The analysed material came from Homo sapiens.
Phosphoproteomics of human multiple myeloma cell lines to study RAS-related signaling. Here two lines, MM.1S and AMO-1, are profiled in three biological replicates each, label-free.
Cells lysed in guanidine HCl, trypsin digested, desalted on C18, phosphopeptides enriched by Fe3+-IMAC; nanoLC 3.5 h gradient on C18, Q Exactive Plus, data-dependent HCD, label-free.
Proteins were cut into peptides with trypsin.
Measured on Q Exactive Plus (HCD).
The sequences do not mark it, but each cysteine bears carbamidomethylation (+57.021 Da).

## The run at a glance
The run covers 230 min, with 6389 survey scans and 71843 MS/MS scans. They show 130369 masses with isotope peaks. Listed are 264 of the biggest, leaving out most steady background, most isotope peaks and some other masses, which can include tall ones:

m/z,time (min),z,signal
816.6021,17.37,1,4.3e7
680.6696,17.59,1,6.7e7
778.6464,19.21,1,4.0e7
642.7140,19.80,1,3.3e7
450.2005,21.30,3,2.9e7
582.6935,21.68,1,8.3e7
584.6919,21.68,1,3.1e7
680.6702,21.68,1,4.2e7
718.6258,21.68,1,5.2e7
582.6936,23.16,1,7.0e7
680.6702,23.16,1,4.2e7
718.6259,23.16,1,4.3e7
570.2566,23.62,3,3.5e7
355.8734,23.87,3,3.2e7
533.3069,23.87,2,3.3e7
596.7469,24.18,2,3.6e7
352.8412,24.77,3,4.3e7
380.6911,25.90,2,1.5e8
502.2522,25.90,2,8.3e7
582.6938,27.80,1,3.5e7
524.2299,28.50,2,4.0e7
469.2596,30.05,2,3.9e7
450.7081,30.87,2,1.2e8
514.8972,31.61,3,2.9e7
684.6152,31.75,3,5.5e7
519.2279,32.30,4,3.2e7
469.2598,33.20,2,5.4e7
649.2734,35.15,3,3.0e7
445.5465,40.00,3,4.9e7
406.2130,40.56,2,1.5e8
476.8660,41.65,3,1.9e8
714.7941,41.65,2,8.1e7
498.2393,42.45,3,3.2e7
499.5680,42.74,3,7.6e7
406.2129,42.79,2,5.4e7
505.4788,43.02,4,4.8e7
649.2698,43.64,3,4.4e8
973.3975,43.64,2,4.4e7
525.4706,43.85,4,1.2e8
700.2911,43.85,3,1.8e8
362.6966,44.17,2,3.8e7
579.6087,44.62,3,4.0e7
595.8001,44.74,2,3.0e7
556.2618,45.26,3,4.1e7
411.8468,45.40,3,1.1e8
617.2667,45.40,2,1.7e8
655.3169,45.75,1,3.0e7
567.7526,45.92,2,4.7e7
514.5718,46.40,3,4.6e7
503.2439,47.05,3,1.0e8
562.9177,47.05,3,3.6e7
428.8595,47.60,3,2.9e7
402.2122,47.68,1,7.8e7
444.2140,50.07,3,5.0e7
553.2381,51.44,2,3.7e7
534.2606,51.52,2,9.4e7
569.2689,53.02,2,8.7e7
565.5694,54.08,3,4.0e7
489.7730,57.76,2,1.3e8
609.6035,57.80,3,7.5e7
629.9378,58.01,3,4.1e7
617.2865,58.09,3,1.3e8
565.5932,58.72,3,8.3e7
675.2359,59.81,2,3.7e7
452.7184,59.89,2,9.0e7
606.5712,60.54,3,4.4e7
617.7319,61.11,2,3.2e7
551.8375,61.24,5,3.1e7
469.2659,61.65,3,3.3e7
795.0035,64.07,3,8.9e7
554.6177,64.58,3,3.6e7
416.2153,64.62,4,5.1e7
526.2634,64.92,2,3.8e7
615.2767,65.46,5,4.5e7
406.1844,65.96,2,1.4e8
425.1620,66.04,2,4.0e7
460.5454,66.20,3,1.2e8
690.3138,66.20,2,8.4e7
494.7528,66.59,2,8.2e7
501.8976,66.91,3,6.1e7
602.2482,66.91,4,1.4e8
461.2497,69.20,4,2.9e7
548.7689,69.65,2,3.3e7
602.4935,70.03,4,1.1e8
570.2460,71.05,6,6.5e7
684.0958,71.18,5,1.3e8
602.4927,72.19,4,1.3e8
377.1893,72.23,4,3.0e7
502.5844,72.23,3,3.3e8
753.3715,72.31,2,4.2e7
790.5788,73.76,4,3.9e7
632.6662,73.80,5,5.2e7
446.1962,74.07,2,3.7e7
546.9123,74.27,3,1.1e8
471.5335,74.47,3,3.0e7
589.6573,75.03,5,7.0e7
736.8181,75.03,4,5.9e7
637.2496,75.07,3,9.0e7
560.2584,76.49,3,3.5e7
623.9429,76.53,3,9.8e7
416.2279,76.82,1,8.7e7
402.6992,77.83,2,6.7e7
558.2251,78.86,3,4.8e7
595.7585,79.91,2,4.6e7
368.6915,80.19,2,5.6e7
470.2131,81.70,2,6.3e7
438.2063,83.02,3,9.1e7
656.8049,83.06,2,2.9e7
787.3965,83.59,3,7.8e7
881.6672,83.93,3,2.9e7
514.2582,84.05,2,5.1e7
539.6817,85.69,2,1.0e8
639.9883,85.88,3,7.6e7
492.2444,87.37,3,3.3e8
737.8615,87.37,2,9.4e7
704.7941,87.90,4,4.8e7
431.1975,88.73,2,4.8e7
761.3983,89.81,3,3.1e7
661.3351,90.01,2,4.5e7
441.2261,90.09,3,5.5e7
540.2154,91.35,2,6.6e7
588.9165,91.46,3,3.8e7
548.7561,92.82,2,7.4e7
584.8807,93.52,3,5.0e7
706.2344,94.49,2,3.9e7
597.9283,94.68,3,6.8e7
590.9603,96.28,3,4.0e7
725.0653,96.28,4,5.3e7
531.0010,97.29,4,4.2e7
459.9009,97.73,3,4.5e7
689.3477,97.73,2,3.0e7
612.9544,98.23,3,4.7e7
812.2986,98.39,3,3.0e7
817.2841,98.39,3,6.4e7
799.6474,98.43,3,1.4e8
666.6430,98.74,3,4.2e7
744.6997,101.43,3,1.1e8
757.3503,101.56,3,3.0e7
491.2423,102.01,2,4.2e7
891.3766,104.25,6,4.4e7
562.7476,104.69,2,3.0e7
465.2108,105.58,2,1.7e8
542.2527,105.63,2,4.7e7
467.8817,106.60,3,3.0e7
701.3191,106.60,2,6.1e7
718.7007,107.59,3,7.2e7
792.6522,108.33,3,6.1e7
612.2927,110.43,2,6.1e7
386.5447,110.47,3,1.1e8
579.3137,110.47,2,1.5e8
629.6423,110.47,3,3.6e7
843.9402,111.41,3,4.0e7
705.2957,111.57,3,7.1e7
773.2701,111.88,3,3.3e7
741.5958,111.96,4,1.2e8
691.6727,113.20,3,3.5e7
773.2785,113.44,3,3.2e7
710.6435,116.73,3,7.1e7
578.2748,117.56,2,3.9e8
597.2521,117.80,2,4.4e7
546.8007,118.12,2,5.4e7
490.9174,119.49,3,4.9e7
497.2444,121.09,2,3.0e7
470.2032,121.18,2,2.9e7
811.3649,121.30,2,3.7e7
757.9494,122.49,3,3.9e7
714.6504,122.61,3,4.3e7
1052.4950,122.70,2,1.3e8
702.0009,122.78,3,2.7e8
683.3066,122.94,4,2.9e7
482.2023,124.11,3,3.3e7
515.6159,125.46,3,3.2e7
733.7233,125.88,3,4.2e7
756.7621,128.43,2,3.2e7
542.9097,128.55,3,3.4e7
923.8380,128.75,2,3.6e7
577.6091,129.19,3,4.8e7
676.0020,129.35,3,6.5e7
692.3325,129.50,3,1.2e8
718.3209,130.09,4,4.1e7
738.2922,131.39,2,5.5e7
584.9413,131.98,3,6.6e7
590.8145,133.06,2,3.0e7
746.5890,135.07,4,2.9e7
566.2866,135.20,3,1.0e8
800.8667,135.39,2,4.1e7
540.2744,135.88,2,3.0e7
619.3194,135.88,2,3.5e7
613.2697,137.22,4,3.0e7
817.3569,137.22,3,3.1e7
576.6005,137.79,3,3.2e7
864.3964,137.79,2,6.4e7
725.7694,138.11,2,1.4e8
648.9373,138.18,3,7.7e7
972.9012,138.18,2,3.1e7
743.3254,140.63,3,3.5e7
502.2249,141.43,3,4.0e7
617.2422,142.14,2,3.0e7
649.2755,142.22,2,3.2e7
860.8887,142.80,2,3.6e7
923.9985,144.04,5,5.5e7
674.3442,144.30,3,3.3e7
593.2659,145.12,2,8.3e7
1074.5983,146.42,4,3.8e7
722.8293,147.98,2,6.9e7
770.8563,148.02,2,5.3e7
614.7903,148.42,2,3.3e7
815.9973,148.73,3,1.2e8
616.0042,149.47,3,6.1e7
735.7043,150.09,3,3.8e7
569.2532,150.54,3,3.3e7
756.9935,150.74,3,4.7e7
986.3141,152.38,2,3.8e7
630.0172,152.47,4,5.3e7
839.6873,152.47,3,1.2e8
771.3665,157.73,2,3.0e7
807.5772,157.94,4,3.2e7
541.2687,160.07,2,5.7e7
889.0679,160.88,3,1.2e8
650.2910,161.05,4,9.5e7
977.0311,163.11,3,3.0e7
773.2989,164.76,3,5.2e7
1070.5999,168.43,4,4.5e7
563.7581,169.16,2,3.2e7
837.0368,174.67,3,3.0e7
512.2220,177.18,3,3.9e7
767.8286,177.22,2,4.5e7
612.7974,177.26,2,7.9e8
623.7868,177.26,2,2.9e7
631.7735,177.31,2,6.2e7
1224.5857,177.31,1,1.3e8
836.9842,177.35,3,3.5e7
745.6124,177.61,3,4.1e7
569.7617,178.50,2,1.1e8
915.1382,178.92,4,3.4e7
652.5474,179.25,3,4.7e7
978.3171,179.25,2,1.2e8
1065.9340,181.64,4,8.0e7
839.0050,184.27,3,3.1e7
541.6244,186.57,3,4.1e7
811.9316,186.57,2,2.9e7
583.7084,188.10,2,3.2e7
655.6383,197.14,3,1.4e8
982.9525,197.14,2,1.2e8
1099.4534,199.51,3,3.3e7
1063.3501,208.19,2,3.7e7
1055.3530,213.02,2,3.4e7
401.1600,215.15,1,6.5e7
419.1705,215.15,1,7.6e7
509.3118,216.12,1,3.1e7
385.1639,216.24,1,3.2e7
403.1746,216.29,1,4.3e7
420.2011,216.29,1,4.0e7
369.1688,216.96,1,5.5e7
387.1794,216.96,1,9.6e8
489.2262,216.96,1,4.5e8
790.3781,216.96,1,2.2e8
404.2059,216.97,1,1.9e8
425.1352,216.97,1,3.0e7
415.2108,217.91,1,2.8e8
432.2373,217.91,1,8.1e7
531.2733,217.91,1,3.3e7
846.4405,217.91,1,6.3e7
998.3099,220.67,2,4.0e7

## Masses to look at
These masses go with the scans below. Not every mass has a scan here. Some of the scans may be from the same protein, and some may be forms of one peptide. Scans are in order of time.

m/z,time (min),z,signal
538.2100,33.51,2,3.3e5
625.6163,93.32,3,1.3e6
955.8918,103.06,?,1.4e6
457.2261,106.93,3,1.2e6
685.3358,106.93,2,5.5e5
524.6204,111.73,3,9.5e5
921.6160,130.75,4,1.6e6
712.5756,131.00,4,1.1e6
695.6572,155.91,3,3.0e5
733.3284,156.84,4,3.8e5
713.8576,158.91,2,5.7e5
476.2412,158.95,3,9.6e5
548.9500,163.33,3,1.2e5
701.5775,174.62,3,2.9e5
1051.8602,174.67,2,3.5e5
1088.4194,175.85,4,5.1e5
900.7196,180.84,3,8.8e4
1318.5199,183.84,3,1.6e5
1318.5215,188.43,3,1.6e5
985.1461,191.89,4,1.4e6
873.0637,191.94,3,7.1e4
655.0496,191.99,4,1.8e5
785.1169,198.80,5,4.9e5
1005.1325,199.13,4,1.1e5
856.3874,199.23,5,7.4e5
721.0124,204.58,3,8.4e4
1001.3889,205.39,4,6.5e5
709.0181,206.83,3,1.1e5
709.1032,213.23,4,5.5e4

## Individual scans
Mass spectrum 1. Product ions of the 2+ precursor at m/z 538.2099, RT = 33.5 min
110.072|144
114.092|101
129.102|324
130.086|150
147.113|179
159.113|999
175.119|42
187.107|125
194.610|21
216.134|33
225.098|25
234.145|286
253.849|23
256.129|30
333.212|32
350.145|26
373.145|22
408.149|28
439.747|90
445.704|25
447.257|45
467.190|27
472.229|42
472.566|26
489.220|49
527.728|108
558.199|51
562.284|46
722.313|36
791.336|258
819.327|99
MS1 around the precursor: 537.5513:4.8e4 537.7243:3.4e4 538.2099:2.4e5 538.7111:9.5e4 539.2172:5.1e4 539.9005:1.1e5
Interpreted peaks: 159.113 (a2); 129.102 (y1-H2O); 234.145 (y2); 791.336 (y7-H3PO4); 147.113 (y1); 130.086 (y1-NH3); 187.107 (b2); 489.220 (prec-H3PO4++); 562.284 (y5); 447.257 (y4); 722.313 (y6); 216.134 (y2-H2O); 333.212 (y3); 256.129 (b3-H3PO4); 445.704 (y8-H3PO4++)
Candidates:
* SVS(ph)CDNVSK (prob. 0.99)
Protein: Integrator complex subunit 12 (INTS12, Q96CB8)

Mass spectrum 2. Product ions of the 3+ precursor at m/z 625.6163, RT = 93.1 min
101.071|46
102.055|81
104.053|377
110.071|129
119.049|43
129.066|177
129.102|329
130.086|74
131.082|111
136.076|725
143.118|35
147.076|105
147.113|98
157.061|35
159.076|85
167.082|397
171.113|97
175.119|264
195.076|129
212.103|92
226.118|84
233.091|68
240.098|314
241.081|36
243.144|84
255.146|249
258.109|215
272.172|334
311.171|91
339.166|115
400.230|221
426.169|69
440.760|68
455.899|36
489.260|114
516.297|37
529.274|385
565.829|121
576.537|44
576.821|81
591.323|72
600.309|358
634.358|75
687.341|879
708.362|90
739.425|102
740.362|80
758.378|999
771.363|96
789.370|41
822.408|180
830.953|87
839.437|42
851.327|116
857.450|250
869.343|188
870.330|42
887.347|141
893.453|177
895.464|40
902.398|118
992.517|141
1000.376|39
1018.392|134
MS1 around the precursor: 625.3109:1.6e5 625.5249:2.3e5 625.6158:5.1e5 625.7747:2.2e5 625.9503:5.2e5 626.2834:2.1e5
Interpreted peaks: 758.378 (y7); 687.341 (y6); 529.274 (y4); 104.053 (imm M); 600.309 (y5); 272.172 (y2); 240.098 (int. EQ-H2O); 175.119 (y1); 857.450 (y8); 255.146 (y2-NH3); 400.230 (y3); 258.109 (int. EQ); 869.343 (b8-H2O); 887.347 (b8); 1018.392 (b9); 131.082 (int. AS-CO); 171.113 (int. VA); 159.076 (int. AS); 226.118 (b2-NH3); 243.144 (b2); 102.055 (imm E); 740.362 (y7-H2O); 101.071 (imm Q); 839.437 (y8-H2O); 870.330 (b8-NH3); 789.370 (b8-H3PO4); 1000.376 (b9-H2O); 143.118 (int. VA-CO)
Candidates:
* NKTS(ph)TTSSMVASAEQPR (prob. 0.30)
* NKTST(ph)TSSMVASAEQPR (prob. 0.20)
* NKTSTT(ph)SSMVASAEQPR (prob. 0.20)
* NKT(ph)STTSSMVASAEQPR (prob. 0.20)
Protein: Protein phosphatase inhibitor 2 (PPP1R2, P41236) (or a close relative)

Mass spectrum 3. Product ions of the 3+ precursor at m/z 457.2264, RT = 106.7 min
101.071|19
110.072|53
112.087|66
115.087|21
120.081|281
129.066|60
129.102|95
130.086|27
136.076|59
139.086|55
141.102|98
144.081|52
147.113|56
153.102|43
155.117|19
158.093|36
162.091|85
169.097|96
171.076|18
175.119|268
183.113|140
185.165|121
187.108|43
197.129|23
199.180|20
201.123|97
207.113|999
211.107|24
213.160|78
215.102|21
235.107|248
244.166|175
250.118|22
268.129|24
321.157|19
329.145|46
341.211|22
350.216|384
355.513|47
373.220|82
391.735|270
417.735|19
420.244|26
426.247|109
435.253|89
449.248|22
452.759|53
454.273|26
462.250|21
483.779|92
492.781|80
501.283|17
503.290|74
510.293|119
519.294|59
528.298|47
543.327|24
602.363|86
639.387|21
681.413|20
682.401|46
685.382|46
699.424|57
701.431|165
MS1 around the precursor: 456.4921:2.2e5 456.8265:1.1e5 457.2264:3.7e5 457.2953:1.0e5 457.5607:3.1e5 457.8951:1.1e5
Interpreted peaks: 207.113 (a2); 350.216 (y6++); 120.081 (imm F); 391.735 (y7-H3PO4++); 175.119 (y1); 235.107 (b2); 141.102 (int. AP-CO); 169.097 (int. AP); 483.779 (y9-H3PO4++); 435.253 (y8-H3PO4++); 112.087 (imm R-NH3); 519.294 (y10-H3PO4++); 699.424 (y6); 355.513 (y9+++); 682.401 (y6-NH3); 158.093 (y1-NH3); 341.211 (y6-H2O++); 681.413 (y6-H2O)
Candidates:
* SFAPST(ph)PLTGRR (prob. 0.85)
* SFAPS(ph)TPLTGRR (prob. 0.10)
Protein: Retinoblastoma-like protein 1 (RBL1, P28749)

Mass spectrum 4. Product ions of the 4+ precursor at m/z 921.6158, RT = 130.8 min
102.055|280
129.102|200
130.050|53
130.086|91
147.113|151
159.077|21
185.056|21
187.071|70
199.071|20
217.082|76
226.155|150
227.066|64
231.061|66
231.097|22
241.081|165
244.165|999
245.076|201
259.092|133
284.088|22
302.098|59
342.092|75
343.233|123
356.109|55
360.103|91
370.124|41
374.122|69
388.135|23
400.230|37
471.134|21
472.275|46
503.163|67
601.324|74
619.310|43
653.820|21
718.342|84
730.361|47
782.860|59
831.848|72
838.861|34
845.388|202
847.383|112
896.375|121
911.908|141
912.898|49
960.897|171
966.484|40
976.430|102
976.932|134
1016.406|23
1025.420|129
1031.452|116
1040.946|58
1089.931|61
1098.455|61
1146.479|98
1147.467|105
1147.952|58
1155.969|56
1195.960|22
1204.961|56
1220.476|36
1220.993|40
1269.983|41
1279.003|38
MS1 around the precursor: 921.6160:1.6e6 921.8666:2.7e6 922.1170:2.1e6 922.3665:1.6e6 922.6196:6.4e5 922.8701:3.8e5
Interpreted peaks: 244.165 (y2); 102.055 (imm E); 845.388 (y7); 245.076 (int. ED); 129.102 (y1-H2O); 960.897 (b16++); 241.081 (int. EE-H2O); 147.113 (y1); 226.155 (y2-H2O); 911.908 (b16-H3PO4++); 976.932 (b17-H3PO4++ 13C); 259.092 (int. EE); 1025.420 (b17++); 343.233 (y3); 896.375 (b15++); 1031.452 (y9); 847.383 (b15-H3PO4++); 1147.467 (b19++); 976.430 (b17-H3PO4++); 1146.479 (y10); 360.103 (int. EDD); 130.086 (y1-NH3); 718.342 (b13-H3PO4++); 217.082 (int. ED-CO); 342.092 (int. EDD-H2O); 601.324 (y5); 831.848 (b14++); 187.071 (int. GE); 374.122 (int. EED); 503.163 (int. EEED); 231.061 (int. DD); 227.066 (int. ED-H2O); 1089.931 (b18++); 1098.455 (b19-H3PO4++); 302.098 (int. EDG); 782.860 (b14-H3PO4++); 1040.946 (b18-H3PO4++); 1155.969 (b20-H3PO4++); 1204.961 (b20++); 356.109 (int. EED-H2O); 730.361 (y6); 472.275 (y4); 619.310 (b11++); 370.124 (int. EEE-H2O); 966.484 (b9); 1016.406 (b17-H2O++); 388.135 (int. EEE); 284.088 (int. EDG-H2O); 231.097 (int. EE-CO); 1195.960 (b20-H2O++); 159.077 (int. GE-CO); 653.820 (b12-H3PO4++)
Candidates:
* KGPPTQELDRDS(ph)EEEEEEDDEDGEDEEEVPK (prob. 0.95)
Protein: Genetic suppressor element 1 (GSE1, Q14687)

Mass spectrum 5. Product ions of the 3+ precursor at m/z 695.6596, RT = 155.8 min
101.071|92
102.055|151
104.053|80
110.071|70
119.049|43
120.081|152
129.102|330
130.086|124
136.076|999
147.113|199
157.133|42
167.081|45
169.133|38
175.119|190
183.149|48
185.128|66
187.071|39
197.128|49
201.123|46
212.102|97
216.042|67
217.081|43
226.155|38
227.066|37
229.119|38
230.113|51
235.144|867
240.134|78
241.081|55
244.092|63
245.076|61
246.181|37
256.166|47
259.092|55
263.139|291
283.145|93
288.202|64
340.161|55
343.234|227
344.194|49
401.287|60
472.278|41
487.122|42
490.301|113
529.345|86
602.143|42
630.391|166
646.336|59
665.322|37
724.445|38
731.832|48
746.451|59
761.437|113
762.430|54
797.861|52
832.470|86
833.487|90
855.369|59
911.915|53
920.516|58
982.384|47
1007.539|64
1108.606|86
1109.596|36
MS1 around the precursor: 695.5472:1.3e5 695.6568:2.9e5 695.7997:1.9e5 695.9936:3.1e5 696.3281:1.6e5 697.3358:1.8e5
Interpreted peaks: 136.076 (imm Y); 235.144 (a2); 129.102 (y1-H2O); 263.139 (b2); 343.234 (y3); 147.113 (y1); 120.081 (imm F); 130.086 (y1-NH3); 490.301 (y4); 101.071 (imm Q); 833.487 (y8); 1108.606 (y11); 216.042 (imm Y(ph)); 244.092 (int. DQ); 746.451 (y7); 855.369 (y15++); 920.516 (y9); 911.915 (y16++); 797.861 (y14++); 197.128 (int. PV); 344.194 (int. FPV); 731.832 (y13-NH3++); 201.123 (int. LD-CO); 487.122 (int. DQY(ph)); 229.119 (int. LD); 169.133 (int. PV-CO); 246.181 (y2)
Candidates:
* YVLDDQY(ph)TSSSGAKFPVK (prob. 0.90)
* YVLDDQYT(ph)SSSGAKFPVK (prob. 0.05)
Protein: Tyrosine-protein kinase Tec (TEC, P42680)

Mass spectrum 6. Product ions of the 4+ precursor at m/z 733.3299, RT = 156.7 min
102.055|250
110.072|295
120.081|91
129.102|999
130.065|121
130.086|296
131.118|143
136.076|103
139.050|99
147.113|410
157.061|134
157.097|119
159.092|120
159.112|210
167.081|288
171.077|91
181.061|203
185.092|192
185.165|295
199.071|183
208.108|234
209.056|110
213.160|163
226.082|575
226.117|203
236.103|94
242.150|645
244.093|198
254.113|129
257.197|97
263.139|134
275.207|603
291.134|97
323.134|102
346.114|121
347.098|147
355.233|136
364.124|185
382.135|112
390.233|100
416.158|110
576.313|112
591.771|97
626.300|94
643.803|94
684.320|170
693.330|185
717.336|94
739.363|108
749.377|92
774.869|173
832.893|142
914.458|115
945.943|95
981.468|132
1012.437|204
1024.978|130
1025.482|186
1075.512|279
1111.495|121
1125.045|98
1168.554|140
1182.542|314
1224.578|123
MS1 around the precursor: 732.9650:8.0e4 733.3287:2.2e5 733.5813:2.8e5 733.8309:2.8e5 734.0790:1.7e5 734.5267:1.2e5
Interpreted peaks: 129.102 (y1-H2O); 275.207 (y2); 226.082 (b2-H2O); 147.113 (y1); 1182.542 (y8); 130.086 (y1-NH3); 110.072 (imm H); 1075.512 (y17++); 102.055 (a1); 244.093 (b2); 1025.482 (y16++ 13C); 774.869 (y11++); 1168.554 (y19++); 981.468 (y15++); 1024.978 (y16++); 159.092 (imm W); 576.313 (y4); 739.363 (y5); 136.076 (imm Y); 390.233 (y3); 1125.045 (y18++); 257.197 (y2-H2O); 591.771 (y8++); 945.943 (y14++); 717.336 (y17+++)
Candidates:
* ENSS(ph)PSVTSANLDHTKPCWYWDKK (prob. 0.75)
* ENS(ph)SPSVTSANLDHTKPCWYWDKK (prob. 0.20)
Protein: Cyclin-K (CCNK, O75909)

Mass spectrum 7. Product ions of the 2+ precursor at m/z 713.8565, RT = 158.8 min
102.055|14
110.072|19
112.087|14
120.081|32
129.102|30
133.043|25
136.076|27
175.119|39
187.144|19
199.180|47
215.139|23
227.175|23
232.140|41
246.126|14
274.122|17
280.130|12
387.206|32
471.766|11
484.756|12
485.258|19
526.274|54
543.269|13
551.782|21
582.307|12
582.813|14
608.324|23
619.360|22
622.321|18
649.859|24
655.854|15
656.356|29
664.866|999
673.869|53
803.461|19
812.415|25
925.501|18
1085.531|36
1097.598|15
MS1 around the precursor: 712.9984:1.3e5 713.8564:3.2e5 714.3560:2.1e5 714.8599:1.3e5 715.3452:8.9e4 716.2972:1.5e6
Interpreted peaks: 664.866 (prec-H3PO4++); 526.274 (y5-H3PO4); 199.180 (a2); 232.140 (y2); 175.119 (y1); 387.206 (b3); 120.081 (imm F); 133.043 (imm C(cam)); 608.324 (y10-H3PO4++); 227.175 (b2); 551.782 (y9-H3PO4++); 803.461 (b6); 274.122 (int. LC); 1097.598 (b9-H3PO4); 246.126 (int. LC-CO); 112.087 (imm R-NH3); 471.766 (y8-H3PO4++)
Candidates:
* ILCLFRPQS(ph)GR (prob. 0.99)
Protein: 5-hydroxymethyl-dUMP N-hydrolase (DNPH1, O43598)

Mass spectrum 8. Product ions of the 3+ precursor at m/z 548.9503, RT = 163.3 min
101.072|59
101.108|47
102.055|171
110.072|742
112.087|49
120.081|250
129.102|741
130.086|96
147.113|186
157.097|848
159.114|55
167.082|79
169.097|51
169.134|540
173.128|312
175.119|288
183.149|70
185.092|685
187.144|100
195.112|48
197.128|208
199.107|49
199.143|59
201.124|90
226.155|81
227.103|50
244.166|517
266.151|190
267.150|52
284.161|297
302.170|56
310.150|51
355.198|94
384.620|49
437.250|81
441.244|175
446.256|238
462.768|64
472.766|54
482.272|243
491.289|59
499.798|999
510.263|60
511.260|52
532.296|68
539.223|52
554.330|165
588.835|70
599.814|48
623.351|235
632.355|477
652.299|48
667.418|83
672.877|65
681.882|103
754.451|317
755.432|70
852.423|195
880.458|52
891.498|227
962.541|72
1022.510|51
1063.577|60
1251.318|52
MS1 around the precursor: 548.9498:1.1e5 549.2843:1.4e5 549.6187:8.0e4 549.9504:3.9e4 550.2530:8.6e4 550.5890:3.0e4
Interpreted peaks: 157.097 (a2); 110.072 (imm H); 129.102 (y1-H2O); 185.092 (b2); 169.134 (int. PV-CO); 244.166 (y2); 632.355 (y13-H3PO4++); 754.451 (y8-H3PO4); 173.128 (int. SL-CO); 284.161 (b3); 446.256 (y9-H3PO4++); 891.498 (y9-H3PO4); 197.128 (int. PV); 852.423 (y8); 266.151 (b3-H2O); 147.113 (y1); 441.244 (y5-H3PO4); 554.330 (y6-H3PO4); 130.086 (y1-NH3); 201.124 (int. SL); 667.418 (y7-H3PO4); 226.155 (y2-H2O); 167.082 (b2-H2O); 962.541 (y10-H3PO4); 588.835 (y12-H3PO4++); 532.296 (y11-H3PO4++); 302.170 (int. SLT); 539.223 (y5); 880.458 (b9); 310.150 (int. TAH); 101.108 (imm K)
Candidates:
* SPVSLTAHSLIGAS(ph)PK (prob. 0.99)
Protein: Retinoblastoma-like protein 1 (RBL1, P28749)

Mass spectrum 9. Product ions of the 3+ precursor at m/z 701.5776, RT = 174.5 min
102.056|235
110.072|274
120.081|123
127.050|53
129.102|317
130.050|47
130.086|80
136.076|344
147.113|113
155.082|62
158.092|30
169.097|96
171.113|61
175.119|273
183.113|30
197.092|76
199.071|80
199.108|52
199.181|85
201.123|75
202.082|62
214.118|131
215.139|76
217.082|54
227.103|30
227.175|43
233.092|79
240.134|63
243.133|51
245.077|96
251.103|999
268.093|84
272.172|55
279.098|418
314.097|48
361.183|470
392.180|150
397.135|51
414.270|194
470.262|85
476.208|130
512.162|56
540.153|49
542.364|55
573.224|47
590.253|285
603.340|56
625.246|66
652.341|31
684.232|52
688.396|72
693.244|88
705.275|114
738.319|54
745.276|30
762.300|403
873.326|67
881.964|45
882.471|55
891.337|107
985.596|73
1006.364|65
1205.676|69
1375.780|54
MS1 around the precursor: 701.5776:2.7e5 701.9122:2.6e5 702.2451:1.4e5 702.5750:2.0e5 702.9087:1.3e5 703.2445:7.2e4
Interpreted peaks: 251.103 (a2); 361.183 (y3); 279.098 (b2); 762.300 (y7); 136.076 (imm Y); 590.253 (y5); 175.119 (y1); 102.056 (imm E); 392.180 (b3); 476.208 (y4); 705.275 (y6); 891.337 (y8); 245.077 (int. ED); 199.181 (int. LL-CO); 873.326 (y8-H2O); 1006.364 (y9); 217.082 (int. ED-CO); 573.224 (y5-NH3); 227.175 (int. LL); 158.092 (y1-NH3); 745.276 (y7-NH3)
Candidates:
* DYLLS(ph)ES(ph)EDEGDNDGER (prob. 0.99)
Protein: U3 small nucleolar RNA-associated protein 14 homolog A (UTP14A, Q9BVJ6)

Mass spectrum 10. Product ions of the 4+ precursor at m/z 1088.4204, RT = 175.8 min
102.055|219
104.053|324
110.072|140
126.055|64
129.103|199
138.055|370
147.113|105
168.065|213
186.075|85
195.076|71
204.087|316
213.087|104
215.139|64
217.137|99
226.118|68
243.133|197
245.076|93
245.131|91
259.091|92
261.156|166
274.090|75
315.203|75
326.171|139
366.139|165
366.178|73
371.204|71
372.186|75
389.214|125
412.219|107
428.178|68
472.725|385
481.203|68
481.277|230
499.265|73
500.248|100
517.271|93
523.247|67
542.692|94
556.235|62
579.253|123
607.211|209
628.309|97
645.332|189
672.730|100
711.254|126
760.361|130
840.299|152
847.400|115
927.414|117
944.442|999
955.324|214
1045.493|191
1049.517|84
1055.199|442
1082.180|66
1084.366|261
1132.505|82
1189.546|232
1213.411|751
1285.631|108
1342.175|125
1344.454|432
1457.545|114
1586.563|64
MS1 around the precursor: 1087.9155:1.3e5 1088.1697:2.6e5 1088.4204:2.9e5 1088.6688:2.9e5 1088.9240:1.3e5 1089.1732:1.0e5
Interpreted peaks: 944.442 (y8); 1213.411 (b10); 1344.454 (b11); 472.725 (y8++); 104.053 (imm M); 1084.366 (b9); 1189.546 (y11); 102.055 (imm E); 955.324 (b8); 607.211 (b10++); 129.103 (y1-H2O); 243.133 (int. LE); 1045.493 (y9); 645.332 (y5); 261.156 (y2); 840.299 (b7); 110.072 (imm H); 760.361 (y6); 711.254 (b6); 389.214 (y3); 927.414 (y8-NH3); 847.400 (y7); 1457.545 (b12); 147.113 (y1); 672.730 (b11++); 500.248 (y4-NH3); 217.137 (int. ML-CO); 628.309 (y5-NH3); 542.692 (b9++); 245.076 (int. DE); 517.271 (y4); 259.091 (int. EE); 245.131 (int. ML); 1132.505 (y10); 372.186 (y3-NH3); 366.178 (b3); 499.265 (y4-H2O); 371.204 (y3-H2O); 428.178 (int. PSDQ); 481.203 (b4); 523.247 (y9++); 1586.563 (b13); 215.139 (int. LE-CO); 556.235 (int. PSDQQ)
Candidates:
* DLHDDDEDEEMLETADGES(ph)MNTEESNQGSTPSDQQQNK as its M+2 isotope (prob. 0.35)
* DLHDDDEDEEMLETADGESMNTEES(ph)NQGSTPSDQQQNK as its M+2 isotope (prob. 0.30)
* DLHDDDEDEEMLET(ph)ADGESMNTEESNQGSTPSDQQQNK as its M+2 isotope (prob. 0.20)
* DLHDDDEDEEMLETADGESMNT(ph)EESNQGSTPSDQQQNK as its M+2 isotope (prob. 0.15)
Protein: Protein phosphatase inhibitor 2 (PPP1R2, P41236) (or a close relative)

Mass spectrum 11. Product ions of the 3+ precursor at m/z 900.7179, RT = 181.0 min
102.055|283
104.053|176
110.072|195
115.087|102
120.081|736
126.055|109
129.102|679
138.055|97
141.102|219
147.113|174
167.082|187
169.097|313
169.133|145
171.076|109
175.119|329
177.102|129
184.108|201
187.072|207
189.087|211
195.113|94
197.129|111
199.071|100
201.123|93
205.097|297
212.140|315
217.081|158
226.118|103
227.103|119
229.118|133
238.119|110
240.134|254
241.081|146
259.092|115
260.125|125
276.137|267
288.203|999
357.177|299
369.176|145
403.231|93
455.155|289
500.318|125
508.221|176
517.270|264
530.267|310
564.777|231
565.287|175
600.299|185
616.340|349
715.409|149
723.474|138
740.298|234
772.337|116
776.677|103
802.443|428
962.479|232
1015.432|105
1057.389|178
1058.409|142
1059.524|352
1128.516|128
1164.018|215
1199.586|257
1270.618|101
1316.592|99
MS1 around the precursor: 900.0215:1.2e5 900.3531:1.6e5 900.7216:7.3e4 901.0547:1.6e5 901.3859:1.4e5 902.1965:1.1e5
Interpreted peaks: 288.203 (y2); 802.443 (y7); 1059.524 (y9); 616.340 (y5); 175.119 (y1); 212.140 (b2-CH4SO); 530.267 (y9++); 276.137 (b2); 517.270 (y4); 1199.586 (y11-H3PO4); 240.134 (int. PAA); 962.479 (y8); 564.777 (y10-H3PO4++); 1164.018 (y23-H3PO4++); 600.299 (y11-H3PO4++); 104.053 (imm M); 508.221 (b10++); 715.409 (y6); 1015.432 (b10); 1270.618 (y12-H3PO4); 403.231 (y3)
Candidates:
* M(ox)KPPAACAGDMADAAS(ph)PCSVVNDLR (prob. 0.99)
Protein: Thimet oligopeptidase (THOP1, P52888)

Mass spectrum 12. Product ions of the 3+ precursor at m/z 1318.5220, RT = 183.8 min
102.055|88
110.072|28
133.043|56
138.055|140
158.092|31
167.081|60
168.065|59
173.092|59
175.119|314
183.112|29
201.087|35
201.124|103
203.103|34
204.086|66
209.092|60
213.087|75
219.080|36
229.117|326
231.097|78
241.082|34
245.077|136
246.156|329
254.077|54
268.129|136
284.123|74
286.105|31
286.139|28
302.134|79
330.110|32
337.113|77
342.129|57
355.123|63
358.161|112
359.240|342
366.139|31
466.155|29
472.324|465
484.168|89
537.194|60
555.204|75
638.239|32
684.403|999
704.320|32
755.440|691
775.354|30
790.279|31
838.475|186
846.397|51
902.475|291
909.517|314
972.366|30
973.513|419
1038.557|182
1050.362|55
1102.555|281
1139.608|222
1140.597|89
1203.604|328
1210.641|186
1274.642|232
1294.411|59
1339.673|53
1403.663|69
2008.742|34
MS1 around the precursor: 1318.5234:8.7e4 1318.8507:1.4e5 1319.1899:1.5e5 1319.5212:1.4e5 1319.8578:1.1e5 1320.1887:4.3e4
Interpreted peaks: 684.403 (y6); 755.440 (y7); 472.324 (y4); 973.513 (y9); 359.240 (y3); 246.156 (y2); 1203.604 (y11); 229.117 (b2); 175.119 (y1); 909.517 (y9-CH4SO); 902.475 (y8); 1102.555 (y10); 1274.642 (y12); 1139.608 (y11-CH4SO); 1210.641 (y12-CH4SO); 838.475 (y8-CH4SO); 1038.557 (y10-CH4SO); 245.077 (int. DE); 358.161 (b3); 201.124 (a2); 102.055 (imm E); 302.134 (int. TEA); 231.097 (int. TE); 213.087 (int. PD); 284.123 (int. APD); 173.092 (int. AT); 342.129 (int. DEP); 133.043 (imm C(cam)); 219.080 (int. AM(ox)); 201.087 (int. EA); 203.103 (int. TE-CO); 158.092 (y1-NH3); 110.072 (imm H)
Candidates:
* IDEPST(ph)PYHSM(ox)MGDDEDACSDTEATEAM(ox)APDILAR (prob. 0.40)
* IDEPS(ph)TPYHSM(ox)MGDDEDACSDTEATEAM(ox)APDILAR (prob. 0.20)
* IDEPSTPYHSM(ox)MGDDEDACS(ph)DTEATEAM(ox)APDILAR (prob. 0.15)
* IDEPSTPYHS(ph)M(ox)MGDDEDACSDTEATEAM(ox)APDILAR (prob. 0.10)
* other (prob. 0.15)
Protein: Protein phosphatase inhibitor 2 (PPP1R2, P41236)

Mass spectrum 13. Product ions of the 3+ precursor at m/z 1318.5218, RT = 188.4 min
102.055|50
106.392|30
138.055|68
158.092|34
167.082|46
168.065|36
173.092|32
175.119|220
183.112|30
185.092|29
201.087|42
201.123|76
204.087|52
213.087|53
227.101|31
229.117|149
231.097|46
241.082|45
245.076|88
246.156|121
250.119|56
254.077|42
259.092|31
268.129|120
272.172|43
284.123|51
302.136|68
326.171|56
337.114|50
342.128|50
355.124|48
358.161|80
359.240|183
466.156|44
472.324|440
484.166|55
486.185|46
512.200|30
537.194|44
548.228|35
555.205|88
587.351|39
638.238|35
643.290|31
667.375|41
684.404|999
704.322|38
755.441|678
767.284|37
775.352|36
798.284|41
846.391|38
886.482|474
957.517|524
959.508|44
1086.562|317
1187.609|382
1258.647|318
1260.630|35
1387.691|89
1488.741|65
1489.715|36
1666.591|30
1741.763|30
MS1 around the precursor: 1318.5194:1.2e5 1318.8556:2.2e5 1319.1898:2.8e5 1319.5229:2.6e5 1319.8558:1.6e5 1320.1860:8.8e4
Interpreted peaks: 684.404 (y6); 755.441 (y7); 957.517 (y9); 886.482 (y8); 472.324 (y4); 1187.609 (y11); 1258.647 (y12); 1086.562 (y10); 175.119 (y1); 359.240 (y3); 229.117 (b2); 246.156 (y2); 1387.691 (y13); 245.076 (int. DE); 358.161 (b3); 201.123 (a2); 302.136 (int. TEA); 1488.741 (y14); 326.171 (int. PDI); 213.087 (int. PD); 284.123 (int. APD); 342.128 (int. DEP); 102.055 (imm E); 231.097 (int. TE); 167.082 (int. PS-H2O); 201.087 (int. EA); 667.375 (y6-NH3); 587.351 (y5); 158.092 (y1-NH3); 173.092 (int. AT); 227.101 (int. EP); 643.290 (b6); 185.092 (int. PS)
Candidates:
* IDEPSTPYHSM(ox)M(ox)GDDEDACS(ph)DTEATEAMAPDILAR (prob. 0.35)
* IDEPSTPYHS(ph)M(ox)M(ox)GDDEDACSDTEATEAMAPDILAR (prob. 0.35)
* IDEPST(ph)PYHSM(ox)M(ox)GDDEDACSDTEATEAMAPDILAR (prob. 0.15)
* IDEPS(ph)TPYHSM(ox)M(ox)GDDEDACSDTEATEAMAPDILAR (prob. 0.10)
Protein: Protein phosphatase inhibitor 2 (PPP1R2, P41236)

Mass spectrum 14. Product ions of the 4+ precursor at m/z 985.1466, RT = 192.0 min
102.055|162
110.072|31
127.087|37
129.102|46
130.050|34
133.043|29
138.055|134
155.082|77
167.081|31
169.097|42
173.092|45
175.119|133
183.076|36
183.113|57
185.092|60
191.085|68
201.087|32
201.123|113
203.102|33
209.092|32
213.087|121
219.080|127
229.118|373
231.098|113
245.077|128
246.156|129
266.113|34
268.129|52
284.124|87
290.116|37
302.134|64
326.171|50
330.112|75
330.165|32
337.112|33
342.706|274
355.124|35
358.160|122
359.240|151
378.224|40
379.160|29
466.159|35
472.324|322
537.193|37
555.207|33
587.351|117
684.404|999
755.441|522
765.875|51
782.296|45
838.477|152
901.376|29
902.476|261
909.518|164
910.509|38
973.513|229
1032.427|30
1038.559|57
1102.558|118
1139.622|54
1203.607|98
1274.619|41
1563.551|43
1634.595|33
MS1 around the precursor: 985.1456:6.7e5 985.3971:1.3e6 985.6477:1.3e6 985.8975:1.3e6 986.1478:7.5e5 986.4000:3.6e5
Interpreted peaks: 684.404 (y6); 755.441 (y7); 229.118 (b2); 472.324 (y4); 342.706 (y6++); 902.476 (y8); 973.513 (y9); 909.518 (y9-CH4SO); 102.055 (imm E); 838.477 (y8-CH4SO); 359.240 (y3); 175.119 (y1); 246.156 (y2); 245.077 (int. DE); 219.080 (int. SM); 358.160 (b3); 213.087 (int. PD); 1102.558 (y10); 587.351 (y5); 231.098 (int. TE); 201.123 (a2); 1203.607 (y11); 284.124 (int. APD); 155.082 (int. AT-H2O); 191.085 (int. SM-CO); 302.134 (int. TEA); 185.092 (int. PS); 1038.559 (y10-CH4SO); 326.171 (int. PDI); 173.092 (int. AT); 169.097 (int. AP); 378.224 (y7++); 290.116 (int. AM(ox)A); 183.076 (int. EA-H2O); 203.102 (int. TE-CO); 330.165 (a3); 201.087 (int. EA); 167.081 (int. PS-H2O); 110.072 (imm H); 133.043 (imm C(cam))
Candidates:
* IDEPST(ph)PYHSMMGDDEDACSDTEATEAM(ox)APDILAR (prob. 0.40)
* IDEPSTPYHS(ph)MMGDDEDACSDTEATEAM(ox)APDILAR (prob. 0.20)
* IDEPS(ph)TPYHSMMGDDEDACSDTEATEAM(ox)APDILAR (prob. 0.15)
* IDEPSTPYHSMMGDDEDACS(ph)DTEATEAM(ox)APDILAR (prob. 0.10)
* other (prob. 0.15)
Protein: Protein phosphatase inhibitor 2 (PPP1R2, P41236)

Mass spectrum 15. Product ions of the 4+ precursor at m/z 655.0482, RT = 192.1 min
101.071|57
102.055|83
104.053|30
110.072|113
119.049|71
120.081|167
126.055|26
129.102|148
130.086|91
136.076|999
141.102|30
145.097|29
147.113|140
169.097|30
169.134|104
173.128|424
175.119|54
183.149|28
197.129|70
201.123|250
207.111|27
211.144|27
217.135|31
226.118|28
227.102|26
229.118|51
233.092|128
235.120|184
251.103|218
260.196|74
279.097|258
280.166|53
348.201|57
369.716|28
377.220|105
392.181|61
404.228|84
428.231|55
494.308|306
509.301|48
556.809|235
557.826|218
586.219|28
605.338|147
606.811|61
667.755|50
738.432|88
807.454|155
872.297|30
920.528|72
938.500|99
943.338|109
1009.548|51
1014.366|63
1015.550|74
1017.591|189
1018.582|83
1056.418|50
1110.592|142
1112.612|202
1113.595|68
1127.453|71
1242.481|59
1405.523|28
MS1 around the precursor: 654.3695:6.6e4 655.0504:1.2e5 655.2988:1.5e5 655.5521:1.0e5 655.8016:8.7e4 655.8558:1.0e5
Interpreted peaks: 136.076 (imm Y); 494.308 (y4); 279.097 (b2); 201.123 (int. DL-CO); 251.103 (a2); 557.826 (y10-H3PO4++); 1017.591 (y9-H3PO4); 235.120 (int. PH); 120.081 (imm F); 807.454 (y7-H3PO4); 129.102 (y1-H2O); 147.113 (y1); 110.072 (imm H); 130.086 (y1-NH3); 738.432 (y6); 404.228 (y7-H3PO4++); 260.196 (y2); 920.528 (y8-H3PO4); 392.181 (b3); 606.811 (y10++); 101.071 (imm Q); 348.201 (int. PHI); 229.118 (int. DL); 667.755 (b11++); 509.301 (y9-H3PO4++); 104.053 (imm M); 141.102 (int. AP-CO); 169.097 (int. AP); 183.149 (int. PL-CO); 369.716 (y6++); 211.144 (int. PL)
Candidates:
* YDLANQDHMMDAPPLS(ph)PFPHIK (prob. 0.99)
Protein: Retinoblastoma-like protein 1 (RBL1, P28749)

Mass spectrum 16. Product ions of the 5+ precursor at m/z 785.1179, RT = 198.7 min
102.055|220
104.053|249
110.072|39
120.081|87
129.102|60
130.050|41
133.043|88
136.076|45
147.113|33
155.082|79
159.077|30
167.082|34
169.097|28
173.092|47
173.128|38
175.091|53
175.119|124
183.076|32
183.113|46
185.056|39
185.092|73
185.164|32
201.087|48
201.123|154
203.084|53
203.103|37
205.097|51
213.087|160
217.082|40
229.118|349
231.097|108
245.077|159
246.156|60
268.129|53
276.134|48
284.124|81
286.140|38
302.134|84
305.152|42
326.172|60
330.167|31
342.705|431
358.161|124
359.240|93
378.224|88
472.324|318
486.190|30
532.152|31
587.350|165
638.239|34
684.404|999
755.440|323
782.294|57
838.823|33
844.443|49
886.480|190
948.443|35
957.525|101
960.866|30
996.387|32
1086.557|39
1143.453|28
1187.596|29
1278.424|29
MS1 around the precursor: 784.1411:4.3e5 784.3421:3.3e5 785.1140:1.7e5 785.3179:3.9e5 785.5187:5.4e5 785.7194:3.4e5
Interpreted peaks: 684.404 (y6); 342.705 (y6++); 229.118 (b2); 755.440 (y7); 472.324 (y4); 104.053 (imm M); 102.055 (imm E); 886.480 (y8); 587.350 (y5); 213.087 (int. PD); 245.077 (int. DE); 201.123 (a2); 175.119 (y1); 358.161 (b3); 231.097 (int. TE); 957.525 (y9); 359.240 (y3); 133.043 (imm C(cam)); 378.224 (y7++); 302.134 (int. TEA); 284.124 (int. APD); 155.082 (int. AT-H2O); 185.092 (int. PS); 326.172 (int. PDI); 246.156 (y2); 175.091 (int. AM-CO); 203.084 (int. AM); 268.129 (int. PST-H2O); 201.087 (int. EA); 173.092 (int. AT); 136.076 (imm Y); 217.082 (int. DT); 110.072 (imm H); 1086.557 (y10); 286.140 (int. PST); 203.103 (int. TE-CO); 167.082 (int. PS-H2O); 996.387 (b18++); 183.076 (int. EA-H2O); 330.167 (a3); 960.866 (b17++); 169.097 (int. AP)
Candidates:
* IDEPSTPYHSMMGDDEDACS(ph)DTEATEAMAPDILAR (prob. 0.40)
* IDEPSTPYHSMMGDDEDACSDT(ph)EATEAMAPDILAR (prob. 0.25)
* IDEPST(ph)PYHSMMGDDEDACSDTEATEAMAPDILAR (prob. 0.10)
* IDEPSTPYHSMMGDDEDACSDTEAT(ph)EAMAPDILAR (prob. 0.10)
* other (prob. 0.15)
Protein: Protein phosphatase inhibitor 2 (PPP1R2, P41236), if the peptide is right

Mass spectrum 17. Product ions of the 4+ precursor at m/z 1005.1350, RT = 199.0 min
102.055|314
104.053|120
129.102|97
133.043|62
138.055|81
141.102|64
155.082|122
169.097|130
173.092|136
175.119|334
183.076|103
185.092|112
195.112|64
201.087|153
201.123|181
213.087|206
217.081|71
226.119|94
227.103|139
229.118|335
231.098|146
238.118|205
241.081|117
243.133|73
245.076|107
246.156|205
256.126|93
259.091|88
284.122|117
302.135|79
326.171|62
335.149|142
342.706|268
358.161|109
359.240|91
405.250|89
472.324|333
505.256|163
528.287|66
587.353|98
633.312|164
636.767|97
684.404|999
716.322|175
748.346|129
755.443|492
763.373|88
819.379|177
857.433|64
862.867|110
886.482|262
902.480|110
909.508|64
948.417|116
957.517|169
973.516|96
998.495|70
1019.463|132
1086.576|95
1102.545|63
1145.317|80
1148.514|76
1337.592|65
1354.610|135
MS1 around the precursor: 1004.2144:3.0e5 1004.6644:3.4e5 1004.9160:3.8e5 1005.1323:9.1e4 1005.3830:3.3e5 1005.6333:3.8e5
Interpreted peaks: 684.404 (y6); 755.443 (y7); 229.118 (b2); 175.119 (y1); 472.324 (y4); 102.055 (imm E); 342.706 (y6++); 886.482 (y8); 213.087 (int. PD); 246.156 (y2); 201.123 (a2); 957.517 (y9); 201.087 (int. EA); 231.098 (int. TE); 227.103 (int. EP); 173.092 (int. AT); 169.097 (int. AP); 155.082 (int. AT-H2O); 104.053 (imm M); 284.122 (int. APD); 185.092 (int. PS); 358.161 (b3); 245.076 (int. DE); 183.076 (int. EA-H2O); 587.353 (y5); 359.240 (y3); 302.135 (int. TEA); 217.081 (int. DT); 141.102 (int. AP-CO); 133.043 (imm C(cam)); 326.171 (int. PDI)
Candidates:
* IDEPST(ph)PYHS(ph)M(ox)MGDDEDACSDTEATEAMAPDILAR (prob. 0.15)
* IDEPS(ph)T(ph)PYHSM(ox)MGDDEDACSDTEATEAMAPDILAR (prob. 0.15)
* IDEPS(ph)T(ph)PYHSMM(ox)GDDEDACSDTEATEAMAPDILAR (prob. 0.10)
* IDEPST(ph)PYHSM(ox)MGDDEDACS(ph)DTEATEAMAPDILAR (prob. 0.05)
* other (prob. 0.55)
Protein: Protein phosphatase inhibitor 2 (PPP1R2, P41236), if the peptide is right

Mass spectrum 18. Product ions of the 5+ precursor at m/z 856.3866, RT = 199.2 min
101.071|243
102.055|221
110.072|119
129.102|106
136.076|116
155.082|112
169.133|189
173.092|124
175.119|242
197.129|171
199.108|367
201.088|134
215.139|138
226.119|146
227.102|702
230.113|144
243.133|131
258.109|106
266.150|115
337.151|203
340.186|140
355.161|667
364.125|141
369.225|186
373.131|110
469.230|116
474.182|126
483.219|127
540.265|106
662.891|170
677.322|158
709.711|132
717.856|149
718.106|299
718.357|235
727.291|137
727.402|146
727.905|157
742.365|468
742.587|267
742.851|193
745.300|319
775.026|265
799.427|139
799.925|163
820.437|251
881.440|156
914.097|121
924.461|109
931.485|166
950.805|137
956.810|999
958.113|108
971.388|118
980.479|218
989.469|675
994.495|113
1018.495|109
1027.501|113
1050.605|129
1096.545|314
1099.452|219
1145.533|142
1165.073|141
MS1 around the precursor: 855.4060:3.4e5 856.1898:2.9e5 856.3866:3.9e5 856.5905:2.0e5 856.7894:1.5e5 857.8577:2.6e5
Interpreted peaks: 355.161 (b4-H2O); 745.300 (b7); 820.437 (y14++); 101.071 (imm Q); 175.119 (y1); 102.055 (a1); 1099.452 (b10); 662.891 (y11++); 677.322 (int. PELEAH); 727.905 (y12++ 13C); 727.402 (y12++); 1145.533 (y29+++); 340.186 (int. LPE); 727.291 (b7-H2O); 201.088 (b2); 483.219 (b5-H2O); 474.182 (int. TQED); 173.092 (a2); 110.072 (imm H); 971.388 (b9); 469.230 (int. PELE); 540.265 (int. PELEA)
Candidates:
* EAATQEDPEQLPELEAHGVS(ph)ES(ph)EGEERPVAEEEILLR as its M+2 isotope (prob. 0.85)
* other (prob. 0.15)
Protein: U3 small nucleolar RNA-associated protein 14 homolog A (UTP14A, Q9BVJ6)

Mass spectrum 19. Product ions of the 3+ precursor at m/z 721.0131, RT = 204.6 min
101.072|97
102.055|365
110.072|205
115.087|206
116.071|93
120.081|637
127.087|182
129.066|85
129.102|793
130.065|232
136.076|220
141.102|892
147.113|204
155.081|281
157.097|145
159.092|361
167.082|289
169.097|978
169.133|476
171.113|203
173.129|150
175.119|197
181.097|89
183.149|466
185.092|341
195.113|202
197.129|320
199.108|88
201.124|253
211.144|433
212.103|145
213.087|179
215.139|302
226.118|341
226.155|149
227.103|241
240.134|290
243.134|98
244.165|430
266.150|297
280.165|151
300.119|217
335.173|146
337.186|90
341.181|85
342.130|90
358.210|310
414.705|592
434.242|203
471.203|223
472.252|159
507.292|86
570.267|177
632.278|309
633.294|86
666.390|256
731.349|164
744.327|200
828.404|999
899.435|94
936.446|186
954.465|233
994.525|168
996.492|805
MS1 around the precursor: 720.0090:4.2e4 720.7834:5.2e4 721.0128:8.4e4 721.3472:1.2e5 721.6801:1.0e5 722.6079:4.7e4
Interpreted peaks: 828.404 (y7); 996.492 (y9); 129.102 (y1-H2O); 414.705 (y7++); 159.092 (imm W); 358.210 (y3); 632.278 (y5); 266.150 (int. PAP); 240.134 (b3-H2O); 954.465 (b10-H3PO4); 471.203 (int. PVCN); 147.113 (y1); 171.113 (b2); 744.327 (b8-H3PO4); 570.267 (b6-H2O); 731.349 (y6); 472.252 (y4); 899.435 (y8); 341.181 (y3-NH3)
Candidates:
* GLSSGWSS(ph)PLLPAPVCNPNK (prob. 0.40)
* GLS(ph)SGWSSPLLPAPVCNPNK (prob. 0.25)
* GLSSGWS(ph)SPLLPAPVCNPNK (prob. 0.15)
* GLSS(ph)GWSSPLLPAPVCNPNK (prob. 0.10)
Protein: PAS domain-containing serine/threonine-protein kinase (PASK, Q96RG2)

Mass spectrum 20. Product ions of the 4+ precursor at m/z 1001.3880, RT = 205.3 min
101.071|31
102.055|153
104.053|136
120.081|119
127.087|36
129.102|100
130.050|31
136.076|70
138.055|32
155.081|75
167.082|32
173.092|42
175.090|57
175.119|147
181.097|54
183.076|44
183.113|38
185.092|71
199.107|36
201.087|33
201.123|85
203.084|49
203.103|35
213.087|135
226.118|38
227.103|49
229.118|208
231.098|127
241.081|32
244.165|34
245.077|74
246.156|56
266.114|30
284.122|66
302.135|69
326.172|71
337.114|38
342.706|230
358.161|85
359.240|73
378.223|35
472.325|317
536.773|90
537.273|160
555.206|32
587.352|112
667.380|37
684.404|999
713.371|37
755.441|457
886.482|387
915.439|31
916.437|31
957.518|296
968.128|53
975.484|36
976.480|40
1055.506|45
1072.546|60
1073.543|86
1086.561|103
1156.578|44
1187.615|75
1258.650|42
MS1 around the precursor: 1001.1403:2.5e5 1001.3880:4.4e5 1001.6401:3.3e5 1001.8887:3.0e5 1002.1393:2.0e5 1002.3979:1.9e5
Interpreted peaks: 684.404 (y6); 755.441 (y7); 886.482 (y8); 472.325 (y4); 957.518 (y9); 342.706 (y6++); 229.118 (b2); 102.055 (imm E); 175.119 (y1); 104.053 (imm M); 213.087 (int. PD); 231.098 (int. TE); 587.352 (y5); 1086.561 (y10); 201.123 (a2); 358.161 (b3); 155.081 (int. AT-H2O); 1187.615 (y11); 245.077 (int. DE); 359.240 (y3); 185.092 (int. PS); 326.172 (int. PDI); 136.076 (imm Y); 302.135 (int. TEA); 284.122 (int. APD); 175.090 (int. AM-CO); 246.156 (y2); 227.103 (int. EP); 203.084 (int. AM); 183.076 (int. EA-H2O); 173.092 (int. AT); 1258.650 (y12); 667.380 (y6-NH3); 199.107 (int. EP-CO); 378.223 (y7++); 203.103 (int. TE-CO); 201.087 (int. EA); 167.082 (int. PS-H2O)
Candidates:
* IDEPST(ph)PYHS(ph)MMGDDEDACSDTEATEAMAPDILAR as its M+1 isotope (prob. 0.20)
* IDEPS(ph)T(ph)PYHSMMGDDEDACSDTEATEAMAPDILAR as its M+1 isotope (prob. 0.15)
* IDEPST(ph)PYHSMMGDDEDACS(ph)DTEATEAMAPDILAR as its M+1 isotope (prob. 0.10)
* IDEPS(ph)TPYHS(ph)MMGDDEDACSDTEATEAMAPDILAR as its M+1 isotope (prob. 0.10)
* other (prob. 0.45)
Protein: Protein phosphatase inhibitor 2 (PPP1R2, P41236), if the peptide is right

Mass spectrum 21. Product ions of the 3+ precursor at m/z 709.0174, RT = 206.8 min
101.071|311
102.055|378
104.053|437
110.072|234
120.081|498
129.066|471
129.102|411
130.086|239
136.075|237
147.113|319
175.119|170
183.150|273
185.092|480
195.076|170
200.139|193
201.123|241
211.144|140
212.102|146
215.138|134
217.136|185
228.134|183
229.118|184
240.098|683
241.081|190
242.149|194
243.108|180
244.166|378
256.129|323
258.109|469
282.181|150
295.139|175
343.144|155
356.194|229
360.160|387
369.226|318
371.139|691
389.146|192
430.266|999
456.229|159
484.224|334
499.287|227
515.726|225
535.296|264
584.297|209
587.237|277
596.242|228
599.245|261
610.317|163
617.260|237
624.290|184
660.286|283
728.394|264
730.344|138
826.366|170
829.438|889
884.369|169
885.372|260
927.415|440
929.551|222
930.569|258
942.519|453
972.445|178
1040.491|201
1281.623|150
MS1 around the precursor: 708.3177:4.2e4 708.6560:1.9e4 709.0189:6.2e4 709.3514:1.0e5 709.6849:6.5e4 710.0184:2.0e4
Interpreted peaks: 430.266 (y4); 829.438 (y8-H3PO4); 371.139 (b3-H2O); 240.098 (b2-H2O); 185.092 (int. PS); 258.109 (b2); 942.519 (y9-H3PO4); 927.415 (y8); 104.053 (imm M); 129.102 (y1-H2O); 360.160 (int. MID); 102.055 (a1); 484.224 (b4-H2O); 147.113 (y1); 101.071 (imm Q); 728.394 (y7-H3PO4); 599.245 (b5-H2O); 201.123 (int. ID-CO); 130.086 (y1-NH3); 617.260 (b5); 356.194 (int. LQN); 499.287 (y5-H3PO4); 1040.491 (y9); 242.149 (int. LQ); 200.139 (int. NL-CO); 389.146 (b3); 241.081 (b2-NH3); 229.118 (int. ID); 228.134 (int. NL); 243.108 (int. QN); 972.445 (b8); 826.366 (y7); 730.344 (b6); 215.138 (int. LT)
Candidates:
* EQMIDLQNLLTTQS(ph)PSVK (prob. 0.95)
Protein: U3 small nucleolar RNA-associated protein 14 homolog A (UTP14A, Q9BVJ6)

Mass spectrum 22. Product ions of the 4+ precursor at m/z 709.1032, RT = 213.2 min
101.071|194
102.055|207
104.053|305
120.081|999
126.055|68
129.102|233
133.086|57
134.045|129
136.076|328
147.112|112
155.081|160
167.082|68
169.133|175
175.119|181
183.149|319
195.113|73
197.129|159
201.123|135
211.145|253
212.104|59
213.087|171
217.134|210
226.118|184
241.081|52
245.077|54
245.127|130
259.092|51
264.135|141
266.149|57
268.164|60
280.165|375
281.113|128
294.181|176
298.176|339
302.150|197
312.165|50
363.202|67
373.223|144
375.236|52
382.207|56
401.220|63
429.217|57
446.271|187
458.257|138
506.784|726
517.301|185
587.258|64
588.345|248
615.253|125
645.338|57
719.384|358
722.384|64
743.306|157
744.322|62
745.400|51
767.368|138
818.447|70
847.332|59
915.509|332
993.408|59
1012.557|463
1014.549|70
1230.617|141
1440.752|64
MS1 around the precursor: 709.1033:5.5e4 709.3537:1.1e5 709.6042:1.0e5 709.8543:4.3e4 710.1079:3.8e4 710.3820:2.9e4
Interpreted peaks: 120.081 (imm F); 506.784 (y10++); 1012.557 (y10); 280.165 (int. PLS-H2O); 719.384 (y7); 298.176 (int. PLS); 915.509 (y9); 136.076 (imm Y); 183.149 (int. PL-CO); 104.053 (imm M); 211.145 (int. PL); 588.345 (y6); 302.150 (int. PFG); 101.071 (imm Q); 446.271 (y4); 517.301 (y5); 226.118 (int. QP); 175.119 (y1); 294.181 (int. PPV); 169.133 (int. VP-CO); 155.081 (int. PG); 197.129 (int. VP); 1230.617 (y12); 458.257 (y9++); 767.368 (b8-H3PO4); 201.123 (int. LS); 245.127 (y2-NH3); 615.253 (int. PPS(ph)PGV); 195.113 (int. PP); 818.447 (y8); 1440.752 (y14); 401.220 (y8-NH3++); 847.332 (b8-H2O); 993.408 (b9); 429.217 (int. PLSM); 382.207 (int. PGVQ); 375.236 (y3)
Candidates:
* YSPPS(ph)PGVQPFGVPLSMPPVMAAALSR (prob. 0.60)
* YS(ph)PPSPGVQPFGVPLSMPPVMAAALSR (prob. 0.40)
Protein: Krueppel-like factor 3 (KLF3, P57682)

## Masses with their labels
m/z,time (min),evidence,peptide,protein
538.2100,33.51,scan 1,SVS(ph)CDNVSK,INTS12
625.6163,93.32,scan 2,NKTS(ph)TTSSMVASAEQPR (site uncertain),PPP1R2 (or a close relative)
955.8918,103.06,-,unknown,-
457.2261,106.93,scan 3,SFAPST(ph)PLTGRR (site uncertain),RBL1
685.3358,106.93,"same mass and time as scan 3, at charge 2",SFAPST(ph)PLTGRR (site uncertain),RBL1
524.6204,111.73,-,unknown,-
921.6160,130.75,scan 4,KGPPTQELDRDS(ph)EEEEEEDDEDGEDEEEVPK,GSE1
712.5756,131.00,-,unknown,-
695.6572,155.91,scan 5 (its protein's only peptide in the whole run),YVLDDQY(ph)TSSSGAKFPVK (site uncertain),TEC (rests on one peptide)
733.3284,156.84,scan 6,ENSS(ph)PSVTSANLDHTKPCWYWDKK (site uncertain),CCNK
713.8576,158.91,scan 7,ILCLFRPQS(ph)GR,DNPH1
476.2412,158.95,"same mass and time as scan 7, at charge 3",ILCLFRPQS(ph)GR,DNPH1
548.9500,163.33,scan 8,SPVSLTAHSLIGAS(ph)PK,RBL1
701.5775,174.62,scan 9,DYLLS(ph)ES(ph)EDEGDNDGER,UTP14A
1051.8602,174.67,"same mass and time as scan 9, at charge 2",DYLLS(ph)ES(ph)EDEGDNDGER,UTP14A
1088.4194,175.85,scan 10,DLHDDDEDEEMLETADGES(ph)MNTEESNQGSTPSDQQQNK as its M+2 isotope (site uncertain),PPP1R2 (or a close relative)
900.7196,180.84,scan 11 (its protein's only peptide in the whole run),M(ox)KPPAACAGDMADAAS(ph)PCSVVNDLR,THOP1 (rests on one peptide)
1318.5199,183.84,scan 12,IDEPST(ph)PYHSM(ox)MGDDEDACSDTEATEAM(ox)APDILAR (site uncertain),PPP1R2
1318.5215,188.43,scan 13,IDEPSTPYHSM(ox)M(ox)GDDEDACS(ph)DTEATEAMAPDILAR (site uncertain),PPP1R2
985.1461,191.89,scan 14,IDEPST(ph)PYHSMMGDDEDACSDTEATEAM(ox)APDILAR (site uncertain),PPP1R2
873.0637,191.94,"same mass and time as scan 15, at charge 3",YDLANQDHMMDAPPLS(ph)PFPHIK,RBL1
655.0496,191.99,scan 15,YDLANQDHMMDAPPLS(ph)PFPHIK,RBL1
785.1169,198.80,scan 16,IDEPSTPYHSMMGDDEDACS(ph)DTEATEAMAPDILAR (only a guess),"PPP1R2, if the peptide is right"
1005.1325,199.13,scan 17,IDEPST(ph)PYHS(ph)M(ox)MGDDEDACSDTEATEAMAPDILAR (only a guess),"PPP1R2, if the peptide is right"
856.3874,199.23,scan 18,EAATQEDPEQLPELEAHGVS(ph)ES(ph)EGEERPVAEEEILLR as its M+2 isotope,UTP14A
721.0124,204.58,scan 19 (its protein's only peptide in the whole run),GLSSGWSS(ph)PLLPAPVCNPNK (site uncertain),PASK (rests on one peptide)
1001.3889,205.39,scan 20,IDEPST(ph)PYHS(ph)MMGDDEDACSDTEATEAMAPDILAR as its M+1 isotope (only a guess),"PPP1R2, if the peptide is right"
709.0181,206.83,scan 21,EQMIDLQNLLTTQS(ph)PSVK,UTP14A
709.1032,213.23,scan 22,YSPPS(ph)PGVQPFGVPLSMPPVMAAALSR (site uncertain),KLF3

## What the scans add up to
- Scans 2, 10, 12, 13 and 14: 3 peptides of Protein phosphatase inhibitor 2 (PPP1R2, P41236). These scans cover residues 17-33, 68-102 and 164-201 of its 205 residues. 2 of the peptides could also come from a close relative. Scans 16, 17 and 20 may belong here too.
- Scans 3, 8 and 15: 3 peptides of Retinoblastoma-like protein 1 (RBL1, P28749). These scans cover residues 364-375, 749-764 and 949-970 of its 1068 residues.
- Scans 9, 18 and 21: 3 peptides of U3 small nucleolar RNA-associated protein 14 homolog A (UTP14A, Q9BVJ6). These scans cover residues 25-41, 386-422 and 556-573 of its 771 residues.